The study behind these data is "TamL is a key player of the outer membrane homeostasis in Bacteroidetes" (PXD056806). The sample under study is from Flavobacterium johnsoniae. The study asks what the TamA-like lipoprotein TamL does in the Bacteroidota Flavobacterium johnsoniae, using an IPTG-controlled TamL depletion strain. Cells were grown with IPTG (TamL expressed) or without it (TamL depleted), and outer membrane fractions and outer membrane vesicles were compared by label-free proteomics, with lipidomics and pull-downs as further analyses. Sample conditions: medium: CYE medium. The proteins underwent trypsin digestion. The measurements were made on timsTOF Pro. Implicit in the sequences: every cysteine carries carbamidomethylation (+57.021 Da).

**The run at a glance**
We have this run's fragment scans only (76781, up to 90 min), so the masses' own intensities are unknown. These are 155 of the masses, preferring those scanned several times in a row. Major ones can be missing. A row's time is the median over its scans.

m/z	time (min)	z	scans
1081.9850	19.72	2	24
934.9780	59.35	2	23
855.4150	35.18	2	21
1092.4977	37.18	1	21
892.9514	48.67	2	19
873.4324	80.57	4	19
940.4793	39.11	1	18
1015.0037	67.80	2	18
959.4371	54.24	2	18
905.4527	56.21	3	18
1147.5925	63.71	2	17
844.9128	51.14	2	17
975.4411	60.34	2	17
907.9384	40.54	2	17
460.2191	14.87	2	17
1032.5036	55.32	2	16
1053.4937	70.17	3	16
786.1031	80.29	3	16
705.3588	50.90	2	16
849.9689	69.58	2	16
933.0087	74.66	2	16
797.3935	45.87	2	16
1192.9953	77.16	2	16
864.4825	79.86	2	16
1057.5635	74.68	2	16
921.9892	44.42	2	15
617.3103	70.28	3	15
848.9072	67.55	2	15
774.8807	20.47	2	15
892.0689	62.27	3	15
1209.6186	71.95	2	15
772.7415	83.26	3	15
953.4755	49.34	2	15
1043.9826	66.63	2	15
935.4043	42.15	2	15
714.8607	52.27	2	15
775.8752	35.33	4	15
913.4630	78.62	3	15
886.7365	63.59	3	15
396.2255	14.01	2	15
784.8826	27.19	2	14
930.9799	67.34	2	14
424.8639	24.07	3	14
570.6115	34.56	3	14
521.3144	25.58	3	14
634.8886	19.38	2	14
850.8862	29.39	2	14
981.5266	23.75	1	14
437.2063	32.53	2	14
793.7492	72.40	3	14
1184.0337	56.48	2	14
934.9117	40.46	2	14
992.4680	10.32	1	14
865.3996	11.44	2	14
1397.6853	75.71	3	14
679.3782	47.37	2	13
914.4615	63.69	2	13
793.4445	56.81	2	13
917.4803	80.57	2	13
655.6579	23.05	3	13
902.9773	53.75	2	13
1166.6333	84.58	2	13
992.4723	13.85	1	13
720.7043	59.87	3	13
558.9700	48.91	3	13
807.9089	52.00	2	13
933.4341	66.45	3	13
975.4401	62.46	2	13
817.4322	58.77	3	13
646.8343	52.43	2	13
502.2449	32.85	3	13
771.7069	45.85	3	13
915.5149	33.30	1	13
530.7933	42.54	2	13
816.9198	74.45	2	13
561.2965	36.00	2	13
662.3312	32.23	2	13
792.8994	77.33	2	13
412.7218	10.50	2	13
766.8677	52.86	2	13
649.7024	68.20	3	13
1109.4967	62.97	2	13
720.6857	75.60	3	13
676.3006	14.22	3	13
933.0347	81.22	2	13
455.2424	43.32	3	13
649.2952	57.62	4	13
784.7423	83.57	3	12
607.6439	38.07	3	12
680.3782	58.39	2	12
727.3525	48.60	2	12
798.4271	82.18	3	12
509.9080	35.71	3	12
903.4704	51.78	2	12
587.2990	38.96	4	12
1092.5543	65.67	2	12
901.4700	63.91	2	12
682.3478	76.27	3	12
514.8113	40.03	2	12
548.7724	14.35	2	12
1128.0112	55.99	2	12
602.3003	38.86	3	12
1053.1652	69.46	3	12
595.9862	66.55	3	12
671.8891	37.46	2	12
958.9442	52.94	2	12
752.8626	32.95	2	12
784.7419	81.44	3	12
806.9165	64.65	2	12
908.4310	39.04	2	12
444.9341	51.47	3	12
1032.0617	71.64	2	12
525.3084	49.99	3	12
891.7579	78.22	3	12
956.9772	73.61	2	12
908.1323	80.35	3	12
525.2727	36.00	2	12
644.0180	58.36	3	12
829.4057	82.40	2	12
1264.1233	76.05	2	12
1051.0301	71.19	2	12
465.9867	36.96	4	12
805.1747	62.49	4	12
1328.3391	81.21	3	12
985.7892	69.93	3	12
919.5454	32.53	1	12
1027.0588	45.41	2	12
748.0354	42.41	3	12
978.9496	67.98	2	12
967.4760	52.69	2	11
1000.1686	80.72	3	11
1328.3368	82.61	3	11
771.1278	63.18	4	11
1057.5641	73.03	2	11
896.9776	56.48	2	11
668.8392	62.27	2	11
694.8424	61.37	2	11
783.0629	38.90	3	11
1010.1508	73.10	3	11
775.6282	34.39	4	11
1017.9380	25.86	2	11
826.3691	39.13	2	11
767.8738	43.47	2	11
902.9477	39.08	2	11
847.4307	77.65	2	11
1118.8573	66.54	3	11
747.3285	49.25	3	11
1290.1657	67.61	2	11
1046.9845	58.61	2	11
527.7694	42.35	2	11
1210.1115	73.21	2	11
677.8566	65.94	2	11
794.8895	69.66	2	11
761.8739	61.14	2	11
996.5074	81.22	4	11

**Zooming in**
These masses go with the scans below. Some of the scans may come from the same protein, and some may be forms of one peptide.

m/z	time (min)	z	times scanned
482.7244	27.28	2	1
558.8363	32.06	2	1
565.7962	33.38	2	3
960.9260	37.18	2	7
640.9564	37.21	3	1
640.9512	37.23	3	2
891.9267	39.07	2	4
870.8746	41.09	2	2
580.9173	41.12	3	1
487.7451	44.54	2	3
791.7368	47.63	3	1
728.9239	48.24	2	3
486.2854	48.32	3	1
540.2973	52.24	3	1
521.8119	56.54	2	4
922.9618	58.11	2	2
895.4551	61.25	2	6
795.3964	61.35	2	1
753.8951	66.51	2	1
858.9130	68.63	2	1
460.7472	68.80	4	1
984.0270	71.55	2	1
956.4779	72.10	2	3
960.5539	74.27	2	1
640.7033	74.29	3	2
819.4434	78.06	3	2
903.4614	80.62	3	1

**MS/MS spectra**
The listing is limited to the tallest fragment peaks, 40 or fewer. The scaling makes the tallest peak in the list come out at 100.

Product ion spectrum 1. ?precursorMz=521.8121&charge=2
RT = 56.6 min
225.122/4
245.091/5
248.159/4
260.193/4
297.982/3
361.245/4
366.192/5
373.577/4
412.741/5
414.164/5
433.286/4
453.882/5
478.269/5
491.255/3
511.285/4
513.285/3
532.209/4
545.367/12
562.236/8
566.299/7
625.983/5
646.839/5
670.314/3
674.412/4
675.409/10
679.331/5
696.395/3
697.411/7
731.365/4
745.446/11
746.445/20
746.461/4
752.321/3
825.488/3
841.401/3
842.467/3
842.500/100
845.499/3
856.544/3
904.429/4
First choice: SIPAEITALK
Chance of being right: 99%
Source protein: Hypothetical lipoprotein (Fjoh_0069, A5FNV5)
Assignments: y5 545.367 | y6 674.412 | y7 745.446 | y8 842.500

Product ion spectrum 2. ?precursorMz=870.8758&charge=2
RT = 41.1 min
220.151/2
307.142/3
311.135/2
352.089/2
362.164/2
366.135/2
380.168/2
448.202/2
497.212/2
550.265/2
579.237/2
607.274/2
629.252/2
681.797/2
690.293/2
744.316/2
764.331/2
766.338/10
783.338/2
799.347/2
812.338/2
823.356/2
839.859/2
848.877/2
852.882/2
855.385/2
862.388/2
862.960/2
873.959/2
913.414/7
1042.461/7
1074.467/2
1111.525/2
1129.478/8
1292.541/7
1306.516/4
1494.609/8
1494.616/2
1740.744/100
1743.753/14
First choice: FVDSYSEFTDDKCK
Chance of being right: 99%
Source protein: Hypothetical lipoprotein (Fjoh_1606, A5FJI1)
Assignments: y2 307.142 | y4 550.265 | y6 766.338 | y7 913.414 | y8 1042.461 | y9 1129.478 | y10 1292.541 | y11²⁺ 690.293 | y12 1494.609 | b3 362.164 | b11 1306.516 | y7-H2O²⁺ 448.202 | precursor 1740.744

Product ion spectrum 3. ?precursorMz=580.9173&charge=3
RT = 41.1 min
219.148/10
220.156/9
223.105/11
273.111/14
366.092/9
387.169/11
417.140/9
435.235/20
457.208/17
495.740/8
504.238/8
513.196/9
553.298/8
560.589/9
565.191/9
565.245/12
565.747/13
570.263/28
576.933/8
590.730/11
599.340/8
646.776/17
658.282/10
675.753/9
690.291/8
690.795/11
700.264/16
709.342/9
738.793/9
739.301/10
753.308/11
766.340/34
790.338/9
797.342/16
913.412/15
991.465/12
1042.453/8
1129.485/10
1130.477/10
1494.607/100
Same neutral mass as scan 2, at another charge and at about the same time. Shared peaks include scan 2's y6, y7, y8, y9, y11²⁺ and y12.
First choice: FVDSYSEFTDDKCK
Chance of being right: 99%
Source protein: Hypothetical lipoprotein (Fjoh_1606, A5FJI1)
Assignments: y3 435.235 | y6 766.340 | y7 913.412 | y7²⁺ 457.208 | y8 1042.453 | y9 1129.485 | y9²⁺ 565.245 | y10²⁺ 646.776 | y11²⁺ 690.291 | y12 1494.607 | y13²⁺ 797.342 | y12-NH3²⁺ 739.301 | a2 219.148 | y9²⁺ iso1 565.747 | y11²⁺ iso1 690.795

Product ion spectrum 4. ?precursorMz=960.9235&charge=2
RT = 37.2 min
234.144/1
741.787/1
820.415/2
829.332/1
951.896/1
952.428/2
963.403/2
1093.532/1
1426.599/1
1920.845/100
First choice: HENTCSVASDPNIDFSK
Chance of being right: 60%
Source protein: Hypothetical lipoprotein (Fjoh_0069, A5FNV5), if the peptide is right
Assignments: y2 234.144 | y7 820.415 | y10 1093.532 | precursor-NH3²⁺ 952.428 | precursor 1920.845

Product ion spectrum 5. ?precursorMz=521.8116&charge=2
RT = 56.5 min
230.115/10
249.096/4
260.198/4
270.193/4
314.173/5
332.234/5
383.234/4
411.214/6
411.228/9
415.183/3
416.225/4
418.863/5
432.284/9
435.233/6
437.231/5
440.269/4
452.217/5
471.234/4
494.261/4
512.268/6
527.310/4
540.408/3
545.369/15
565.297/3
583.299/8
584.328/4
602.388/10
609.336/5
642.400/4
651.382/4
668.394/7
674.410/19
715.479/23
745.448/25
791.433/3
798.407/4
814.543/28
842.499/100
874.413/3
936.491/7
The same precursor as scan 1 and at about the same time. Recurring here: that scan's y5, y6, y7 and y8.
First choice: SIPAEITALK
Chance of being right: 99%
Source protein: Hypothetical lipoprotein (Fjoh_0069, A5FNV5)
Assignments: y2 260.198 | y4 432.284 | y5 545.369 | y6 674.410 | y7 745.448 | y8 842.499 | int. AEI 314.173 | int. IPAE 411.228

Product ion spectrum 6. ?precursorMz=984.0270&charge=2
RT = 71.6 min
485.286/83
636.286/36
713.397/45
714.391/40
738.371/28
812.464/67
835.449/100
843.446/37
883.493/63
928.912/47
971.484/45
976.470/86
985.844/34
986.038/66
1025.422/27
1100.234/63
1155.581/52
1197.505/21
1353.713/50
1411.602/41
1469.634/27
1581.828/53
First choice: WIDQGATQAIAVVEVPNR
Chance of being right: 90%
Source protein: DUF2797 domain-containing protein (SAMN05444388_101198, A0A1M6RII5)
Assignments: y4 485.286 | y6 713.397 | y7 812.464 | y8 883.493 | b11 1155.581 | b13 1353.713 | b15 1581.828

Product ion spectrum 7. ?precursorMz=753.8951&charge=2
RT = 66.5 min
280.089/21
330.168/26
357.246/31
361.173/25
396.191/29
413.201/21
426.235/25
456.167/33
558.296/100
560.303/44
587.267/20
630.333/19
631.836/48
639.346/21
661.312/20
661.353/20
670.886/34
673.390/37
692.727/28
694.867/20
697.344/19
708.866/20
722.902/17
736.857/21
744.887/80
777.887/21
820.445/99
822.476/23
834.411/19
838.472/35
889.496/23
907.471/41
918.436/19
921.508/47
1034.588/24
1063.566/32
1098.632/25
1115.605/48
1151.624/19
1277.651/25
First choice: TQQDITFINDIAK
Chance of being right: 99%
Source protein: DUF2490 domain-containing protein (SAMN05444388_113111, A0A1M5UDW6)
Assignments: y5 560.303 | y6 673.390 | y7 820.445 | y8 921.508 | y9 1034.588 | y11 1277.651 | y11²⁺ 639.346 | b7 834.411 | y11-H2O²⁺ 630.333 | y12-NH3²⁺ 694.867 | b4-NH3 456.167 | precursor-H2O²⁺ 744.887 | int. DIT 330.168

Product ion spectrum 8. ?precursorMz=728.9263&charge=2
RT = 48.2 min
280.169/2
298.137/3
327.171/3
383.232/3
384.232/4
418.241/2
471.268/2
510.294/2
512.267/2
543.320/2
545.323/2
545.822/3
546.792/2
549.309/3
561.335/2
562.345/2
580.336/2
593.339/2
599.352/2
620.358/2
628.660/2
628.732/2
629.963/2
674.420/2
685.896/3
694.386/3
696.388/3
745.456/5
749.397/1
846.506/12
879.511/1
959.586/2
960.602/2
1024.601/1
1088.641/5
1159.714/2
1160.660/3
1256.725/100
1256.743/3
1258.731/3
Relative to scan 1, this peptide measures about 414.23 Da heavier. Shifted by that mass: that scan's y5 to 959.586 (y9 here), y6 to 1088.641 (y10 here), y8 to 1256.725 (y12 here).
First choice: SIPAEITALKGQTK
Chance of being right: 99%
Source protein: Hypothetical lipoprotein (Fjoh_0069, A5FNV5)
Assignments: y5 561.335 | y6 674.420 | y7 745.456 | y8 846.506 | y9 959.586 | y10 1088.641 | y11²⁺ 580.336 | y12 1256.725 | b10 1024.601 | y5-H2O 543.320 | y12-NH3²⁺ 620.358 | b3-H2O 280.169 | b7-H2O 694.386

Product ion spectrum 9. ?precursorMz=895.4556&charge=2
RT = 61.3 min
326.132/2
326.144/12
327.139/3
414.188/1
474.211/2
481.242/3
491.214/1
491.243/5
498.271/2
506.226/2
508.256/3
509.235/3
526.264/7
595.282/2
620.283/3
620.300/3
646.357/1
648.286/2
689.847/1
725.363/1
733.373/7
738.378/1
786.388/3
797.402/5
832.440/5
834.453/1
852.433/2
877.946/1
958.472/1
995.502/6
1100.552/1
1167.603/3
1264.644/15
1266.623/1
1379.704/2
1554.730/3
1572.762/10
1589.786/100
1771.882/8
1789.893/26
First choice: SLPNNPTAYVLESQEK
Chance of being right: 99%
Source protein: Hypothetical lipoprotein (Fjoh_0069, A5FNV5)
Assignments: y4 491.243 | y5 620.283 | y6 733.373 | y7 832.440 | y8 995.502 | y10 1167.603 | y11 1264.644 | y12²⁺ 689.847 | y14 1589.786 | b5 526.264 | b9 958.472 | y4-NH3 474.211 | y14-NH3 1572.762 | y14-H2O²⁺ 786.388 | b5-H2O 508.256 | b5-NH3 509.235 | a5 498.271 | precursor 1789.893 | int. PNN 326.144 | int. PNNPTA 595.282

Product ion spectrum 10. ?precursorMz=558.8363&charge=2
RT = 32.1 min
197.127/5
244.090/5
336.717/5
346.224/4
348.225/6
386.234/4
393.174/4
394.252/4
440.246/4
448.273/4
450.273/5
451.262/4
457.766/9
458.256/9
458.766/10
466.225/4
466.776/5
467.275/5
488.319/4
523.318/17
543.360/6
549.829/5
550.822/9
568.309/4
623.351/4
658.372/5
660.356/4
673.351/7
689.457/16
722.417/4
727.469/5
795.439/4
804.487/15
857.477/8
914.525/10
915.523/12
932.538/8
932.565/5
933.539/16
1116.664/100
First choice: AIQDKITSLK
Chance of being right: 99%
Source protein: Hypothetical lipoprotein (Fjoh_0069, A5FNV5)
Assignments: y4 448.273 | y6 689.457 | y7 804.487 | y8 932.538 | y8²⁺ 466.776 | y9²⁺ 523.318 | b8 857.477 | y6-NH3²⁺ 336.717 | y8-H2O 914.525 | y8-NH3 915.523 | y8-H2O²⁺ 457.766 | precursor-H2O²⁺ 549.829 | precursor 1116.664 | y8²⁺ iso1 467.275

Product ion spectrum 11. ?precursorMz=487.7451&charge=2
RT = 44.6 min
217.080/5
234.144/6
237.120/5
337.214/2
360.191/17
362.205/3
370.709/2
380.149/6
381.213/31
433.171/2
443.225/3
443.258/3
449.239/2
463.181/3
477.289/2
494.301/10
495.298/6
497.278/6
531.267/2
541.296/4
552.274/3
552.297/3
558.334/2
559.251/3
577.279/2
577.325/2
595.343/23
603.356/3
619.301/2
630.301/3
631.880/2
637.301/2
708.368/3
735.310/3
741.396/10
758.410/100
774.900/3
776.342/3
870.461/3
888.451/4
First choice: SEYTLFSK
Chance of being right: 99%
Source protein: Hypothetical lipoprotein (Fjoh_0069, A5FNV5)
Assignments: y2 234.144 | y3 381.213 | y4 494.301 | y5 595.343 | y6 758.410 | b2 217.080 | b3 380.149 | y5-H2O 577.325 | y6-NH3 741.396 | y6-H2O²⁺ 370.709 | b4-H2O 463.181 | int. TLF 362.205 | int. TLFS 449.239

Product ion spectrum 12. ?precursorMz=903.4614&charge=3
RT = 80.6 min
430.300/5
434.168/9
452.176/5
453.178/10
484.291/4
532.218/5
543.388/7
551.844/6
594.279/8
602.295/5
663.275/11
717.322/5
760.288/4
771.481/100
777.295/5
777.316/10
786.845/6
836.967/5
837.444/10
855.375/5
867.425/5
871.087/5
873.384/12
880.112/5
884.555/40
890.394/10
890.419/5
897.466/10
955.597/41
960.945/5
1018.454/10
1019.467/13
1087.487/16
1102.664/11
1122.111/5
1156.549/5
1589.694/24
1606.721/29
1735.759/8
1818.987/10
First choice: YSSNPNNIQSVNSNSFAIPMILGIK
Chance of being right: 90%
Source protein: DUF6089 domain-containing protein (SAMN05444388_101220, A0A1M5G1Z7)
Assignments: y4 430.300 | y5 543.388 | y7 771.481 | y8 884.555 | y9 955.597 | y10 1102.664 | y10²⁺ 551.844 | y17 1818.987 | b4 452.176 | b6 663.275 | b7 777.316 | b8 890.394 | b9 1018.454 | b15 1606.721 | y16-H2O²⁺ 836.967 | y16-NH3²⁺ 837.444 | b4-H2O 434.168 | b7-NH3 760.288 | b8-NH3 873.384 | b10-H2O 1087.487 | b15-NH3 1589.694 | b16-H2O 1735.759 | precursor-H2O³⁺ 897.466

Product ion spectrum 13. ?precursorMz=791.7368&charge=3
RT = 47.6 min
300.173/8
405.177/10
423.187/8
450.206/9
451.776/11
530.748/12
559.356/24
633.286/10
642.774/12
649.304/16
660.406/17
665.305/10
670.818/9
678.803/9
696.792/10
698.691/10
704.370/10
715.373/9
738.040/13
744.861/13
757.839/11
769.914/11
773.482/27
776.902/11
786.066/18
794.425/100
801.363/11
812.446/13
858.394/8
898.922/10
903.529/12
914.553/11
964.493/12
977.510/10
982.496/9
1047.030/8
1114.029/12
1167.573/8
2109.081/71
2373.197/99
First choice: TYGTNNTEKYEVAELTGNKLK
Chance of being right: 90%
Source protein: Hypothetical lipoprotein (Fjoh_1606, A5FJI1)
Assignments: y5 559.356 | y6 660.406 | y7 773.482 | y8²⁺ 451.776 | y19 2109.081 | b4 423.187 | b20²⁺ 1114.029 | b4-H2O 405.177 | b11-NH3²⁺ 642.774 | b16-H2O²⁺ 898.922 | precursor-NH3³⁺ 786.066 | precursor 2373.197

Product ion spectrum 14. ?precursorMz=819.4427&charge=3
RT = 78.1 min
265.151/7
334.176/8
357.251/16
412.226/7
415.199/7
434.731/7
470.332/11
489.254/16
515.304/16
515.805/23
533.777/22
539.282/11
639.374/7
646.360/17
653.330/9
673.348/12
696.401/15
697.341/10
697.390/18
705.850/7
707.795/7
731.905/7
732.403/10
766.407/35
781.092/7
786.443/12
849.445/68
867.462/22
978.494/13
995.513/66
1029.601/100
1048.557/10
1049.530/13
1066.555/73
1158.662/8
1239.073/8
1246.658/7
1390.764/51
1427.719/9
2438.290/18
First choice: APLAGENITQAPTYPSDFILIPK
Chance of being right: 90%
Source protein: Hypothetical lipoprotein (Fjoh_0069, A5FNV5)
Assignments: y3 357.251 | y4 470.332 | y9 1029.601 | y9²⁺ 515.304 | y12 1390.764 | b6 539.282 | b7 653.330 | b8 766.407 | b9 867.462 | b10 995.513 | b11 1066.555 | b14 1427.719 | y14-H2O²⁺ 786.443 | b9-H2O 849.445 | b10-NH3 978.494 | b11-H2O 1048.557 | b11-NH3 1049.530 | b13-H2O 1246.658

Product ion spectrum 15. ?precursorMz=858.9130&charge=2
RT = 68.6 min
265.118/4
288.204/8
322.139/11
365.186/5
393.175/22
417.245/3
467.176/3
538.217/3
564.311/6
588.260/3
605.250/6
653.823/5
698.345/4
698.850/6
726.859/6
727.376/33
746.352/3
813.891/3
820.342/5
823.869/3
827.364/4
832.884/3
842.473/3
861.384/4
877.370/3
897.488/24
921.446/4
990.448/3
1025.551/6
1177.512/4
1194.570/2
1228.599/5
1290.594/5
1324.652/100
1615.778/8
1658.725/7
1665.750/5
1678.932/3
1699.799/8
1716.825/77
First choice: TYGAPDSQGIYFELR
Chance of being right: 99%
Source protein: Hypothetical lipoprotein (Fjoh_0069, A5FNV5)
Assignments: y2 288.204 | y3 417.245 | y4 564.311 | y5 727.376 | y7 897.488 | y8 1025.551 | y11 1324.652 | y12²⁺ 698.345 | y13²⁺ 726.859 | y14 1615.778 | b2 265.118 | b3 322.139 | b4 393.175 | b6 605.250 | b8 820.342 | b9 877.370 | b10 990.448 | y11-H2O²⁺ 653.823 | precursor 1716.825 | y12²⁺ iso1 698.850

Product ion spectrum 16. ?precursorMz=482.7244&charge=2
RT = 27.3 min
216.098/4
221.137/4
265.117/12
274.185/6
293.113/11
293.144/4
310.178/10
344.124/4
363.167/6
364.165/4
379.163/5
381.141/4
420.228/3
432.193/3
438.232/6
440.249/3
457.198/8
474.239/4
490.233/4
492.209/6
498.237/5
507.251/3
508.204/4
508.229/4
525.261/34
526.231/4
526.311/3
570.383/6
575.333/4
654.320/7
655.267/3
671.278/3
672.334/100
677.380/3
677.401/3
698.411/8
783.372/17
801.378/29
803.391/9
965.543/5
First choice: YEFSQYK
Chance of being right: 99%
Source protein: Hypothetical lipoprotein (Fjoh_0069, A5FNV5)
Assignments: y2 310.178 | y3 438.232 | y4 525.261 | y5 672.334 | y6 801.378 | b2 293.113 | b5 655.267 | y2-NH3 293.144 | y4-H2O 507.251 | y5-H2O 654.320 | y6-H2O 783.372 | a2 265.117 | int. SQ 216.098 | int. FSQ 363.167 | int. SQY 379.163 | int. EFSQ 492.209 | int. FSQY 526.231

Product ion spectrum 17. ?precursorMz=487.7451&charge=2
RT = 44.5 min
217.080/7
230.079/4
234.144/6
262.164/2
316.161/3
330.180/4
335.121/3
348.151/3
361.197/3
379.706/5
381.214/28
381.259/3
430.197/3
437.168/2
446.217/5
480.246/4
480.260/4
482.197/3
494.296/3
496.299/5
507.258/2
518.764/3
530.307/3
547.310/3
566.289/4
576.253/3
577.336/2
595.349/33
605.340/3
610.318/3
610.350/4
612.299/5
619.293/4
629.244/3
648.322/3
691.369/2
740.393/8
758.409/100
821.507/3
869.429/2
Same precursor as scan 11 and at about the same time. Recurring here: scan 11's b2, y2, y3, y4, y5 and y6.
First choice: SEYTLFSK
Chance of being right: 99%
Source protein: Hypothetical lipoprotein (Fjoh_0069, A5FNV5)
Assignments: y2 234.144 | y3 381.214 | y4 494.296 | y5 595.349 | y6 758.409 | y6²⁺ 379.706 | b2 217.080 | y5-H2O 577.336 | y6-H2O 740.393 | y7-H2O 869.429

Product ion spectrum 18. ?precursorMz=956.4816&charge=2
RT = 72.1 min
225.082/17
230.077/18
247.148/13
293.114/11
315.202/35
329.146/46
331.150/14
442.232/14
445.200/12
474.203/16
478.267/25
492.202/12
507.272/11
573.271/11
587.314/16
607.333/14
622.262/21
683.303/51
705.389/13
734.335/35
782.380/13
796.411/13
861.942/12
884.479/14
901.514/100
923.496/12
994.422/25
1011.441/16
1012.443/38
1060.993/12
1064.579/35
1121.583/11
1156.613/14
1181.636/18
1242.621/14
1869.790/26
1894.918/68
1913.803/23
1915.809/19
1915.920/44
First choice: NDVYELNYPVLNYPAK
Chance of being right: 99%
Source protein: DUF2797 domain-containing protein (SAMN05444388_101198, A0A1M6RII5)
Assignments: y3 315.202 | y4 478.267 | y6 705.389 | y8 901.514 | y9 1064.579 | b2 230.077 | b3 329.146 | b6 734.335 | b8 1011.441 | y8-NH3 884.479 | b4-H2O 474.203 | b8-NH3 994.422 | int. YE 293.114 | int. PVLNY 587.314

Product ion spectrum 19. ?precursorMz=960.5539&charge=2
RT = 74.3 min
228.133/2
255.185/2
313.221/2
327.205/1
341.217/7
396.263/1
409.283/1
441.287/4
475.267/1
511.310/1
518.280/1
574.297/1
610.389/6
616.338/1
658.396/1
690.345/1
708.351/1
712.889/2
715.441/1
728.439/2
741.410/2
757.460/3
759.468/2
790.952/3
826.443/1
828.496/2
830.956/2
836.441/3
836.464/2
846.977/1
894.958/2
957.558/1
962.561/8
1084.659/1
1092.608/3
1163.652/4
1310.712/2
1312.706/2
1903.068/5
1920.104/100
First choice: NLLVGIFAGAKPTSGYAIK
Chance of being right: 90%
Source protein: Hypothetical lipoprotein (Fjoh_0069, A5FNV5)
Assignments: y8 836.441 | y11 1092.608 | y12 1163.652 | y13 1310.712 | y17²⁺ 846.977 | b2 228.133 | b3 341.217 | b6 610.389 | b7 757.460 | b8 828.496 | b11 1084.659 | b17²⁺ 830.956 | a3 313.221

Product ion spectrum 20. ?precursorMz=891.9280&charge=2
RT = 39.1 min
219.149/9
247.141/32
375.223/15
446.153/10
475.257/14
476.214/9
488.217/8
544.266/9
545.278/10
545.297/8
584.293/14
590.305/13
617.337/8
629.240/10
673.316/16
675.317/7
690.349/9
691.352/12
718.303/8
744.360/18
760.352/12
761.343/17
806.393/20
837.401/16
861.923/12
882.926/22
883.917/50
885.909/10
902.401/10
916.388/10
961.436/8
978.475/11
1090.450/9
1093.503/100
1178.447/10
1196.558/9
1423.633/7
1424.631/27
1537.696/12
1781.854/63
First choice: VFIDNTDTADQSTEVK
Chance of being right: 99%
Source protein: Hypothetical lipoprotein (Fjoh_0069, A5FNV5)
Assignments: y3 375.223 | y6 691.352 | y7 806.393 | y9 978.475 | y10 1093.503 | y13 1423.633 | b2 247.141 | b4 475.257 | b6 690.349 | b14 1537.696 | y5-H2O 545.297 | y9-NH3 961.436 | y14-NH3²⁺ 760.352 | b6-NH3 673.316 | a2 219.149 | precursor-H2O²⁺ 882.926 | int. DNTD 446.153

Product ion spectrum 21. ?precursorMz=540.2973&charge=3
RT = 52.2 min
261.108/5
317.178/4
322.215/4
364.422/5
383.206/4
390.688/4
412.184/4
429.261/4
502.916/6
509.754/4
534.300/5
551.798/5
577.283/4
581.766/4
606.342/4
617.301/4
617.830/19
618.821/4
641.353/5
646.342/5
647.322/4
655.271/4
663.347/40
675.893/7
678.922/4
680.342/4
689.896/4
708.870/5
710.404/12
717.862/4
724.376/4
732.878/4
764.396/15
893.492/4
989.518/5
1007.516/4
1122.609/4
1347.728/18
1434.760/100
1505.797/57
First choice: IASLNLDKTPSFQGK
Chance of being right: 99%
Source protein: DUF2797 domain-containing protein (SAMN05444388_101198, A0A1M6RII5)
Assignments: y6 663.347 | y7 764.396 | y9 1007.516 | y11²⁺ 617.830 | y12 1347.728 | y13 1434.760 | y14 1505.797 | y10-H2O²⁺ 551.798 | b11-H2O 1122.609 | precursor-H2O³⁺ 534.300

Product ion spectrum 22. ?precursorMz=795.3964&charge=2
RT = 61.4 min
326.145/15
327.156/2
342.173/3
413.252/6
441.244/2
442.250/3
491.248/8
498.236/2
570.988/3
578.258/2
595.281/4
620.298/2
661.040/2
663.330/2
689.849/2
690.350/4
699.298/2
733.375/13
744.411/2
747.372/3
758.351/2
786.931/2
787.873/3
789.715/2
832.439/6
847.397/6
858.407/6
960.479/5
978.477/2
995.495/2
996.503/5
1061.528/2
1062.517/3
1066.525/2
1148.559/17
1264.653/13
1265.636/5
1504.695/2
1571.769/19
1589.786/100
Compared with scan 9, this peptide measures about 200.12 Da lighter. The peaks in common include that scan's y4, y5, y6, y7, y8, y11 and y12²⁺. Shifted by that mass: scan 9's b5 to 326.145 (b3 here), b9 to 758.351 (b7 here).
First choice: PNNPTAYVLESQEK
Chance of being right: 99%
Source protein: Hypothetical lipoprotein (Fjoh_0069, A5FNV5)
Assignments: y4 491.248 | y5 620.298 | y6 733.375 | y7 832.439 | y8 995.495 | y9 1066.525 | y11 1264.653 | y12²⁺ 689.849 | b3 326.145 | b6 595.281 | b7 758.351 | y8-NH3 978.477 | b6-NH3 578.258 | precursor 1589.786 | y12²⁺ iso1 690.350

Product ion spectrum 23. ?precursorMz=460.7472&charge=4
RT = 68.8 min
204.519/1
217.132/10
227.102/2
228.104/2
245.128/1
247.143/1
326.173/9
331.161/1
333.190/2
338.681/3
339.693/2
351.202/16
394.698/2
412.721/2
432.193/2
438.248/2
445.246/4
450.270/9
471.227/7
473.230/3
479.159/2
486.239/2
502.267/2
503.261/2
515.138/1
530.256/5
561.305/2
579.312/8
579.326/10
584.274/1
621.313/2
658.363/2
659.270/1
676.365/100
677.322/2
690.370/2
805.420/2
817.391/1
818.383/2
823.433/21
First choice: unassigned

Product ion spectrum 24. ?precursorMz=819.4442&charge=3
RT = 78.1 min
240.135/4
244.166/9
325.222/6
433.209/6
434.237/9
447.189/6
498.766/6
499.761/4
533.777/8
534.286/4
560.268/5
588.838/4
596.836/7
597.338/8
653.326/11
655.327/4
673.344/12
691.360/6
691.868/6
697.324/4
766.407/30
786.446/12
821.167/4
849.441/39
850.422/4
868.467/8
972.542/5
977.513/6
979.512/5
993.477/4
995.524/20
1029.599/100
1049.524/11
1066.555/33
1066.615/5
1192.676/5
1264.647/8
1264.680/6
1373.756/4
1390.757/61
Same precursor as scan 14 and at about the same time. Shared peaks include that scan's b7, b8, b10, b11, y9 and y12.
First choice: APLAGENITQAPTYPSDFILIPK
Chance of being right: 90%
Source protein: Hypothetical lipoprotein (Fjoh_0069, A5FNV5)
Assignments: y2 244.166 | y9 1029.599 | y10 1192.676 | y10²⁺ 596.836 | y12 1390.757 | b7 653.326 | b8 766.407 | b10 995.524 | b11 1066.555 | b13 1264.647 | y12-NH3 1373.756 | b9-H2O 849.441 | b9-NH3 850.422 | b10-H2O 977.513 | b11-NH3 1049.524 | int. APTY 433.209 | int. PSDF 447.189 | int. PSDFI 560.268 | y10²⁺ iso1 597.338

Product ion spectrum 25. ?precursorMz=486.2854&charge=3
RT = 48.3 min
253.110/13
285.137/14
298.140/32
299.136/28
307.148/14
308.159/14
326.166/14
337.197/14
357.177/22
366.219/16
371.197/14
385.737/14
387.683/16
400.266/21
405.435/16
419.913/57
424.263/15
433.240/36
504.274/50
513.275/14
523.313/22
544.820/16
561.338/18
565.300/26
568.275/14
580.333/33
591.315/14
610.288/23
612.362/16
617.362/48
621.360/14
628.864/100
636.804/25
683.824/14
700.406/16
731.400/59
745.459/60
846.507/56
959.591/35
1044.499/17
Same neutral mass as scan 8, at another charge and at about the same time. Recurring here: scan 8's y5, y7, y8, y9 and y11²⁺.
First choice: SIPAEITALKGQTK
Chance of being right: 99%
Source protein: Hypothetical lipoprotein (Fjoh_0069, A5FNV5)
Assignments: y4 433.240 | y5 561.338 | y7 745.459 | y8 846.507 | y9 959.591 | y10²⁺ 544.820 | y11²⁺ 580.333 | y12²⁺ 628.864 | int. PAE 298.140

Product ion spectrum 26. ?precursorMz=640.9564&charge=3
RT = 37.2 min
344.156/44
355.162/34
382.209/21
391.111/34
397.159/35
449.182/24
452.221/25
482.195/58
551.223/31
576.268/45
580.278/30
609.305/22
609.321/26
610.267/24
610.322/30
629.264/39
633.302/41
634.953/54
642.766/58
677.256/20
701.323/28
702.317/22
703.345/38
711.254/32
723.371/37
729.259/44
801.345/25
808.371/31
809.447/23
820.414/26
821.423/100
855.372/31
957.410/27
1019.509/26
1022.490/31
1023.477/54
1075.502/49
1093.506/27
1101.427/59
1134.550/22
First choice: HENTCSVASDPNIDFSK
Chance of being right: 90%
Source protein: Hypothetical lipoprotein (Fjoh_0069, A5FNV5)
Assignments: y5 609.321 | y6 723.371 | y7 820.414 | y9 1022.490 | y10 1093.506 | b4 482.195 | b6 729.259 | b10 1101.427 | b10²⁺ 551.223 | y10-H2O 1075.502 | b6-H2O 711.254 | precursor-H2O³⁺ 634.953

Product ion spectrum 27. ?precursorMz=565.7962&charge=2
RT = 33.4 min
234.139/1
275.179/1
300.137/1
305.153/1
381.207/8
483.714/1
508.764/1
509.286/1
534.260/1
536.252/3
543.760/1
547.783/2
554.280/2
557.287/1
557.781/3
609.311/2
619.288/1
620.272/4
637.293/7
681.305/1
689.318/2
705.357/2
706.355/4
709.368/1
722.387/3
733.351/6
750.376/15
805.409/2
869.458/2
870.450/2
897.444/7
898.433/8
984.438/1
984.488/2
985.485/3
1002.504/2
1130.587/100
First choice: RSEYTLFSK
Chance of being right: 99%
Source protein: Hypothetical lipoprotein (Fjoh_0069, A5FNV5)
Assignments: y3 381.207 | b4 536.252 | b5 637.293 | b6 750.376 | b7 897.444 | b8 984.488 | b5-H2O 619.288 | b5-NH3 620.272 | b6-NH3 733.351 | precursor-NH3²⁺ 557.287 | precursor 1130.587

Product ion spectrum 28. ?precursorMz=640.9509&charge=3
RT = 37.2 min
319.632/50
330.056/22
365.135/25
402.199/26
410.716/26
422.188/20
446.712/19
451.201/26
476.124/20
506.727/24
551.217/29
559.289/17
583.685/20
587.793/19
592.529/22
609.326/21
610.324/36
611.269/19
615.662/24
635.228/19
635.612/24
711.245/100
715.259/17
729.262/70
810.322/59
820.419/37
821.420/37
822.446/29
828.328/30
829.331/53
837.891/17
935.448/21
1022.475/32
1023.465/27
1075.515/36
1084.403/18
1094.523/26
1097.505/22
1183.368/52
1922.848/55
The same precursor as scan 26 and at about the same time. Shared peaks include that scan's b6, b10²⁺, y5, y7 and y9.
First choice: HENTCSVASDPNIDFSK
Chance of being right: 90%
Source protein: Hypothetical lipoprotein (Fjoh_0069, A5FNV5)
Assignments: y5 609.326 | y7 820.419 | y7²⁺ 410.716 | y8 935.448 | y9 1022.475 | b6 729.262 | b6²⁺ 365.135 | b7 828.328 | b10²⁺ 551.217 | y7-NH3²⁺ 402.199 | y10-H2O 1075.515 | y11-H2O²⁺ 587.793 | b6-H2O 711.245 | b7-H2O 810.322 | b10-NH3 1084.403 | y7 iso1 821.420

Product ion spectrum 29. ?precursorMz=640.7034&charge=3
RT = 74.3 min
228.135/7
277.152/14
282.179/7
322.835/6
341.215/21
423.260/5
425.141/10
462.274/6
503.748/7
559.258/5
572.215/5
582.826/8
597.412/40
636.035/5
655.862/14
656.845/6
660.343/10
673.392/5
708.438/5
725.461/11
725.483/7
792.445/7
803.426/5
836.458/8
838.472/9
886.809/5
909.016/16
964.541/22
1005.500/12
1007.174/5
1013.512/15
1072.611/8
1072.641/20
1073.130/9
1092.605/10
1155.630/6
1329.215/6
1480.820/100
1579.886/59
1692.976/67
Same neutral mass as scan 19, at another charge and at about the same time. The peaks in common include that scan's b2, b3, y8 and y11.
First choice: NLLVGIFAGAKPTSGYAIK
Chance of being right: 90%
Source protein: Hypothetical lipoprotein (Fjoh_0069, A5FNV5)
Assignments: y8 836.458 | y9 964.541 | y11 1092.605 | y13²⁺ 655.862 | y15 1480.820 | y16 1579.886 | y17 1692.976 | b2 228.135 | b3 341.215 | y17-NH3²⁺ 838.472 | b4-NH3 423.260

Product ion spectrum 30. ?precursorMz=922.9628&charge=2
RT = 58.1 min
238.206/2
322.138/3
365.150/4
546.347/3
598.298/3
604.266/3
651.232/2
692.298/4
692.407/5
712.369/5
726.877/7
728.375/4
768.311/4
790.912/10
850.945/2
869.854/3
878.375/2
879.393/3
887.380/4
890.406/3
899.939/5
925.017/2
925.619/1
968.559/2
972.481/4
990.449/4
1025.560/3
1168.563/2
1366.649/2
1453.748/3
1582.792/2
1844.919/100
Relative to scan 15, this peptide measures about 128.10 Da heavier. The peaks in common include that scan's b3 and b10. Shifted by that mass, divided by the ion's charge: that scan's y4 to 692.407 (y5 here), y13²⁺ to 790.912 (y14²⁺ here).
First choice: TYGAPDSQGIYFELRK
Chance of being right: 99%
Source protein: Hypothetical lipoprotein (Fjoh_0069, A5FNV5)
Assignments: y5 692.407 | y7 968.559 | y8 1025.560 | y12²⁺ 726.877 | y14²⁺ 790.912 | b3 322.138 | b7 692.298 | b10 990.449 | precursor 1844.919

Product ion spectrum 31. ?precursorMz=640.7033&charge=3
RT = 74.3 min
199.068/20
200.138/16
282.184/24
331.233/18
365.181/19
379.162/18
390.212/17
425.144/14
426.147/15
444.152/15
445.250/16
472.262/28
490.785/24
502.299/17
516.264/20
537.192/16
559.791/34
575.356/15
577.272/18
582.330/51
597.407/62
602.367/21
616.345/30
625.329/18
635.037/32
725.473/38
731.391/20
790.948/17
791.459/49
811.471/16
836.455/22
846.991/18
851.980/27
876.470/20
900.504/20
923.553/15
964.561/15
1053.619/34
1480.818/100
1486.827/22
The same precursor as scan 29 and at about the same time. Shared peaks include scan 29's y8, y9 and y15.
First choice: NLLVGIFAGAKPTSGYAIK
Chance of being right: 90%
Source protein: Hypothetical lipoprotein (Fjoh_0069, A5FNV5)
Assignments: y3 331.233 | y8 836.455 | y9 964.561 | y12²⁺ 582.330 | y15 1480.818 | y17²⁺ 846.991 | b8-NH3 811.471 | a2 200.138 | precursor-NH3³⁺ 635.037 | int. SGYA 379.162

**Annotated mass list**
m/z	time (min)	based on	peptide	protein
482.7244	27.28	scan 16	YEFSQYK	Hypothetical lipoprotein (A5FNV5)
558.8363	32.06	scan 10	AIQDKITSLK	Hypothetical lipoprotein (A5FNV5)
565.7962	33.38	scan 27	RSEYTLFSK	Hypothetical lipoprotein (A5FNV5)
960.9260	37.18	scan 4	HENTCSVASDPNIDFSK (uncertain)	Hypothetical lipoprotein (A5FNV5), if the peptide is right
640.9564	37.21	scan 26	HENTCSVASDPNIDFSK	Hypothetical lipoprotein (A5FNV5)
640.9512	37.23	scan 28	HENTCSVASDPNIDFSK	Hypothetical lipoprotein (A5FNV5)
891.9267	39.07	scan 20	VFIDNTDTADQSTEVK	Hypothetical lipoprotein (A5FNV5)
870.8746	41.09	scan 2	FVDSYSEFTDDKCK	Hypothetical lipoprotein (A5FJI1)
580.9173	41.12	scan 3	FVDSYSEFTDDKCK	Hypothetical lipoprotein (A5FJI1)
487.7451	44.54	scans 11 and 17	SEYTLFSK	Hypothetical lipoprotein (A5FNV5)
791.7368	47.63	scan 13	TYGTNNTEKYEVAELTGNKLK	Hypothetical lipoprotein (A5FJI1)
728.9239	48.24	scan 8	SIPAEITALKGQTK	Hypothetical lipoprotein (A5FNV5)
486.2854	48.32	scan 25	SIPAEITALKGQTK	Hypothetical lipoprotein (A5FNV5)
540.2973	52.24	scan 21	IASLNLDKTPSFQGK	DUF2797 domain-containing protein (A0A1M6RII5)
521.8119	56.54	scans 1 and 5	SIPAEITALK	Hypothetical lipoprotein (A5FNV5)
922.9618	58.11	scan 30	TYGAPDSQGIYFELRK	Hypothetical lipoprotein (A5FNV5)
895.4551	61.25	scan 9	SLPNNPTAYVLESQEK	Hypothetical lipoprotein (A5FNV5)
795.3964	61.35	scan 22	PNNPTAYVLESQEK	Hypothetical lipoprotein (A5FNV5)
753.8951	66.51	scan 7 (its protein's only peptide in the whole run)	TQQDITFINDIAK	DUF2490 domain-containing protein (A0A1M5UDW6) (rests on one peptide)
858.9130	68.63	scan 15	TYGAPDSQGIYFELR	Hypothetical lipoprotein (A5FNV5)
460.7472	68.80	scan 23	unknown	-
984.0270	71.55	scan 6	WIDQGATQAIAVVEVPNR	DUF2797 domain-containing protein (A0A1M6RII5)
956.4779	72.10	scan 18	NDVYELNYPVLNYPAK	DUF2797 domain-containing protein (A0A1M6RII5)
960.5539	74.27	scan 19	NLLVGIFAGAKPTSGYAIK	Hypothetical lipoprotein (A5FNV5)
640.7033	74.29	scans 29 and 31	NLLVGIFAGAKPTSGYAIK	Hypothetical lipoprotein (A5FNV5)
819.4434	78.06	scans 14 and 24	APLAGENITQAPTYPSDFILIPK	Hypothetical lipoprotein (A5FNV5)
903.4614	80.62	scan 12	YSSNPNNIQSVNSNSFAIPMILGIK	DUF6089 domain-containing protein (A0A1M5G1Z7)

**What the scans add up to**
- Scans 1, 5, 8, 9, 10, 11, 14, 15, 16, 17, 19, 20, 22, 24, 25, 26, 27, 28, 29, 30 and 31: 14 peptides of Hypothetical lipoprotein (Fjoh_0069, A5FNV5). These scans cover residues 49-64, 72-107, 126-148, 195-201, 208-246, 253-268 and 273-282 of its 282 residues. Scan 4 may belong here too.
- Scans 2, 3 and 13: 2 peptides of Hypothetical lipoprotein (Fjoh_1606, A5FJI1). These scans cover residues 71-84 and 102-122 of its 143 residues.
- Scans 6, 18 and 21: 3 peptides of DUF2797 domain-containing protein (SAMN05444388_101198, A0A1M6RII5). These scans cover residues 129-146 and 203-233 of its 264 residues.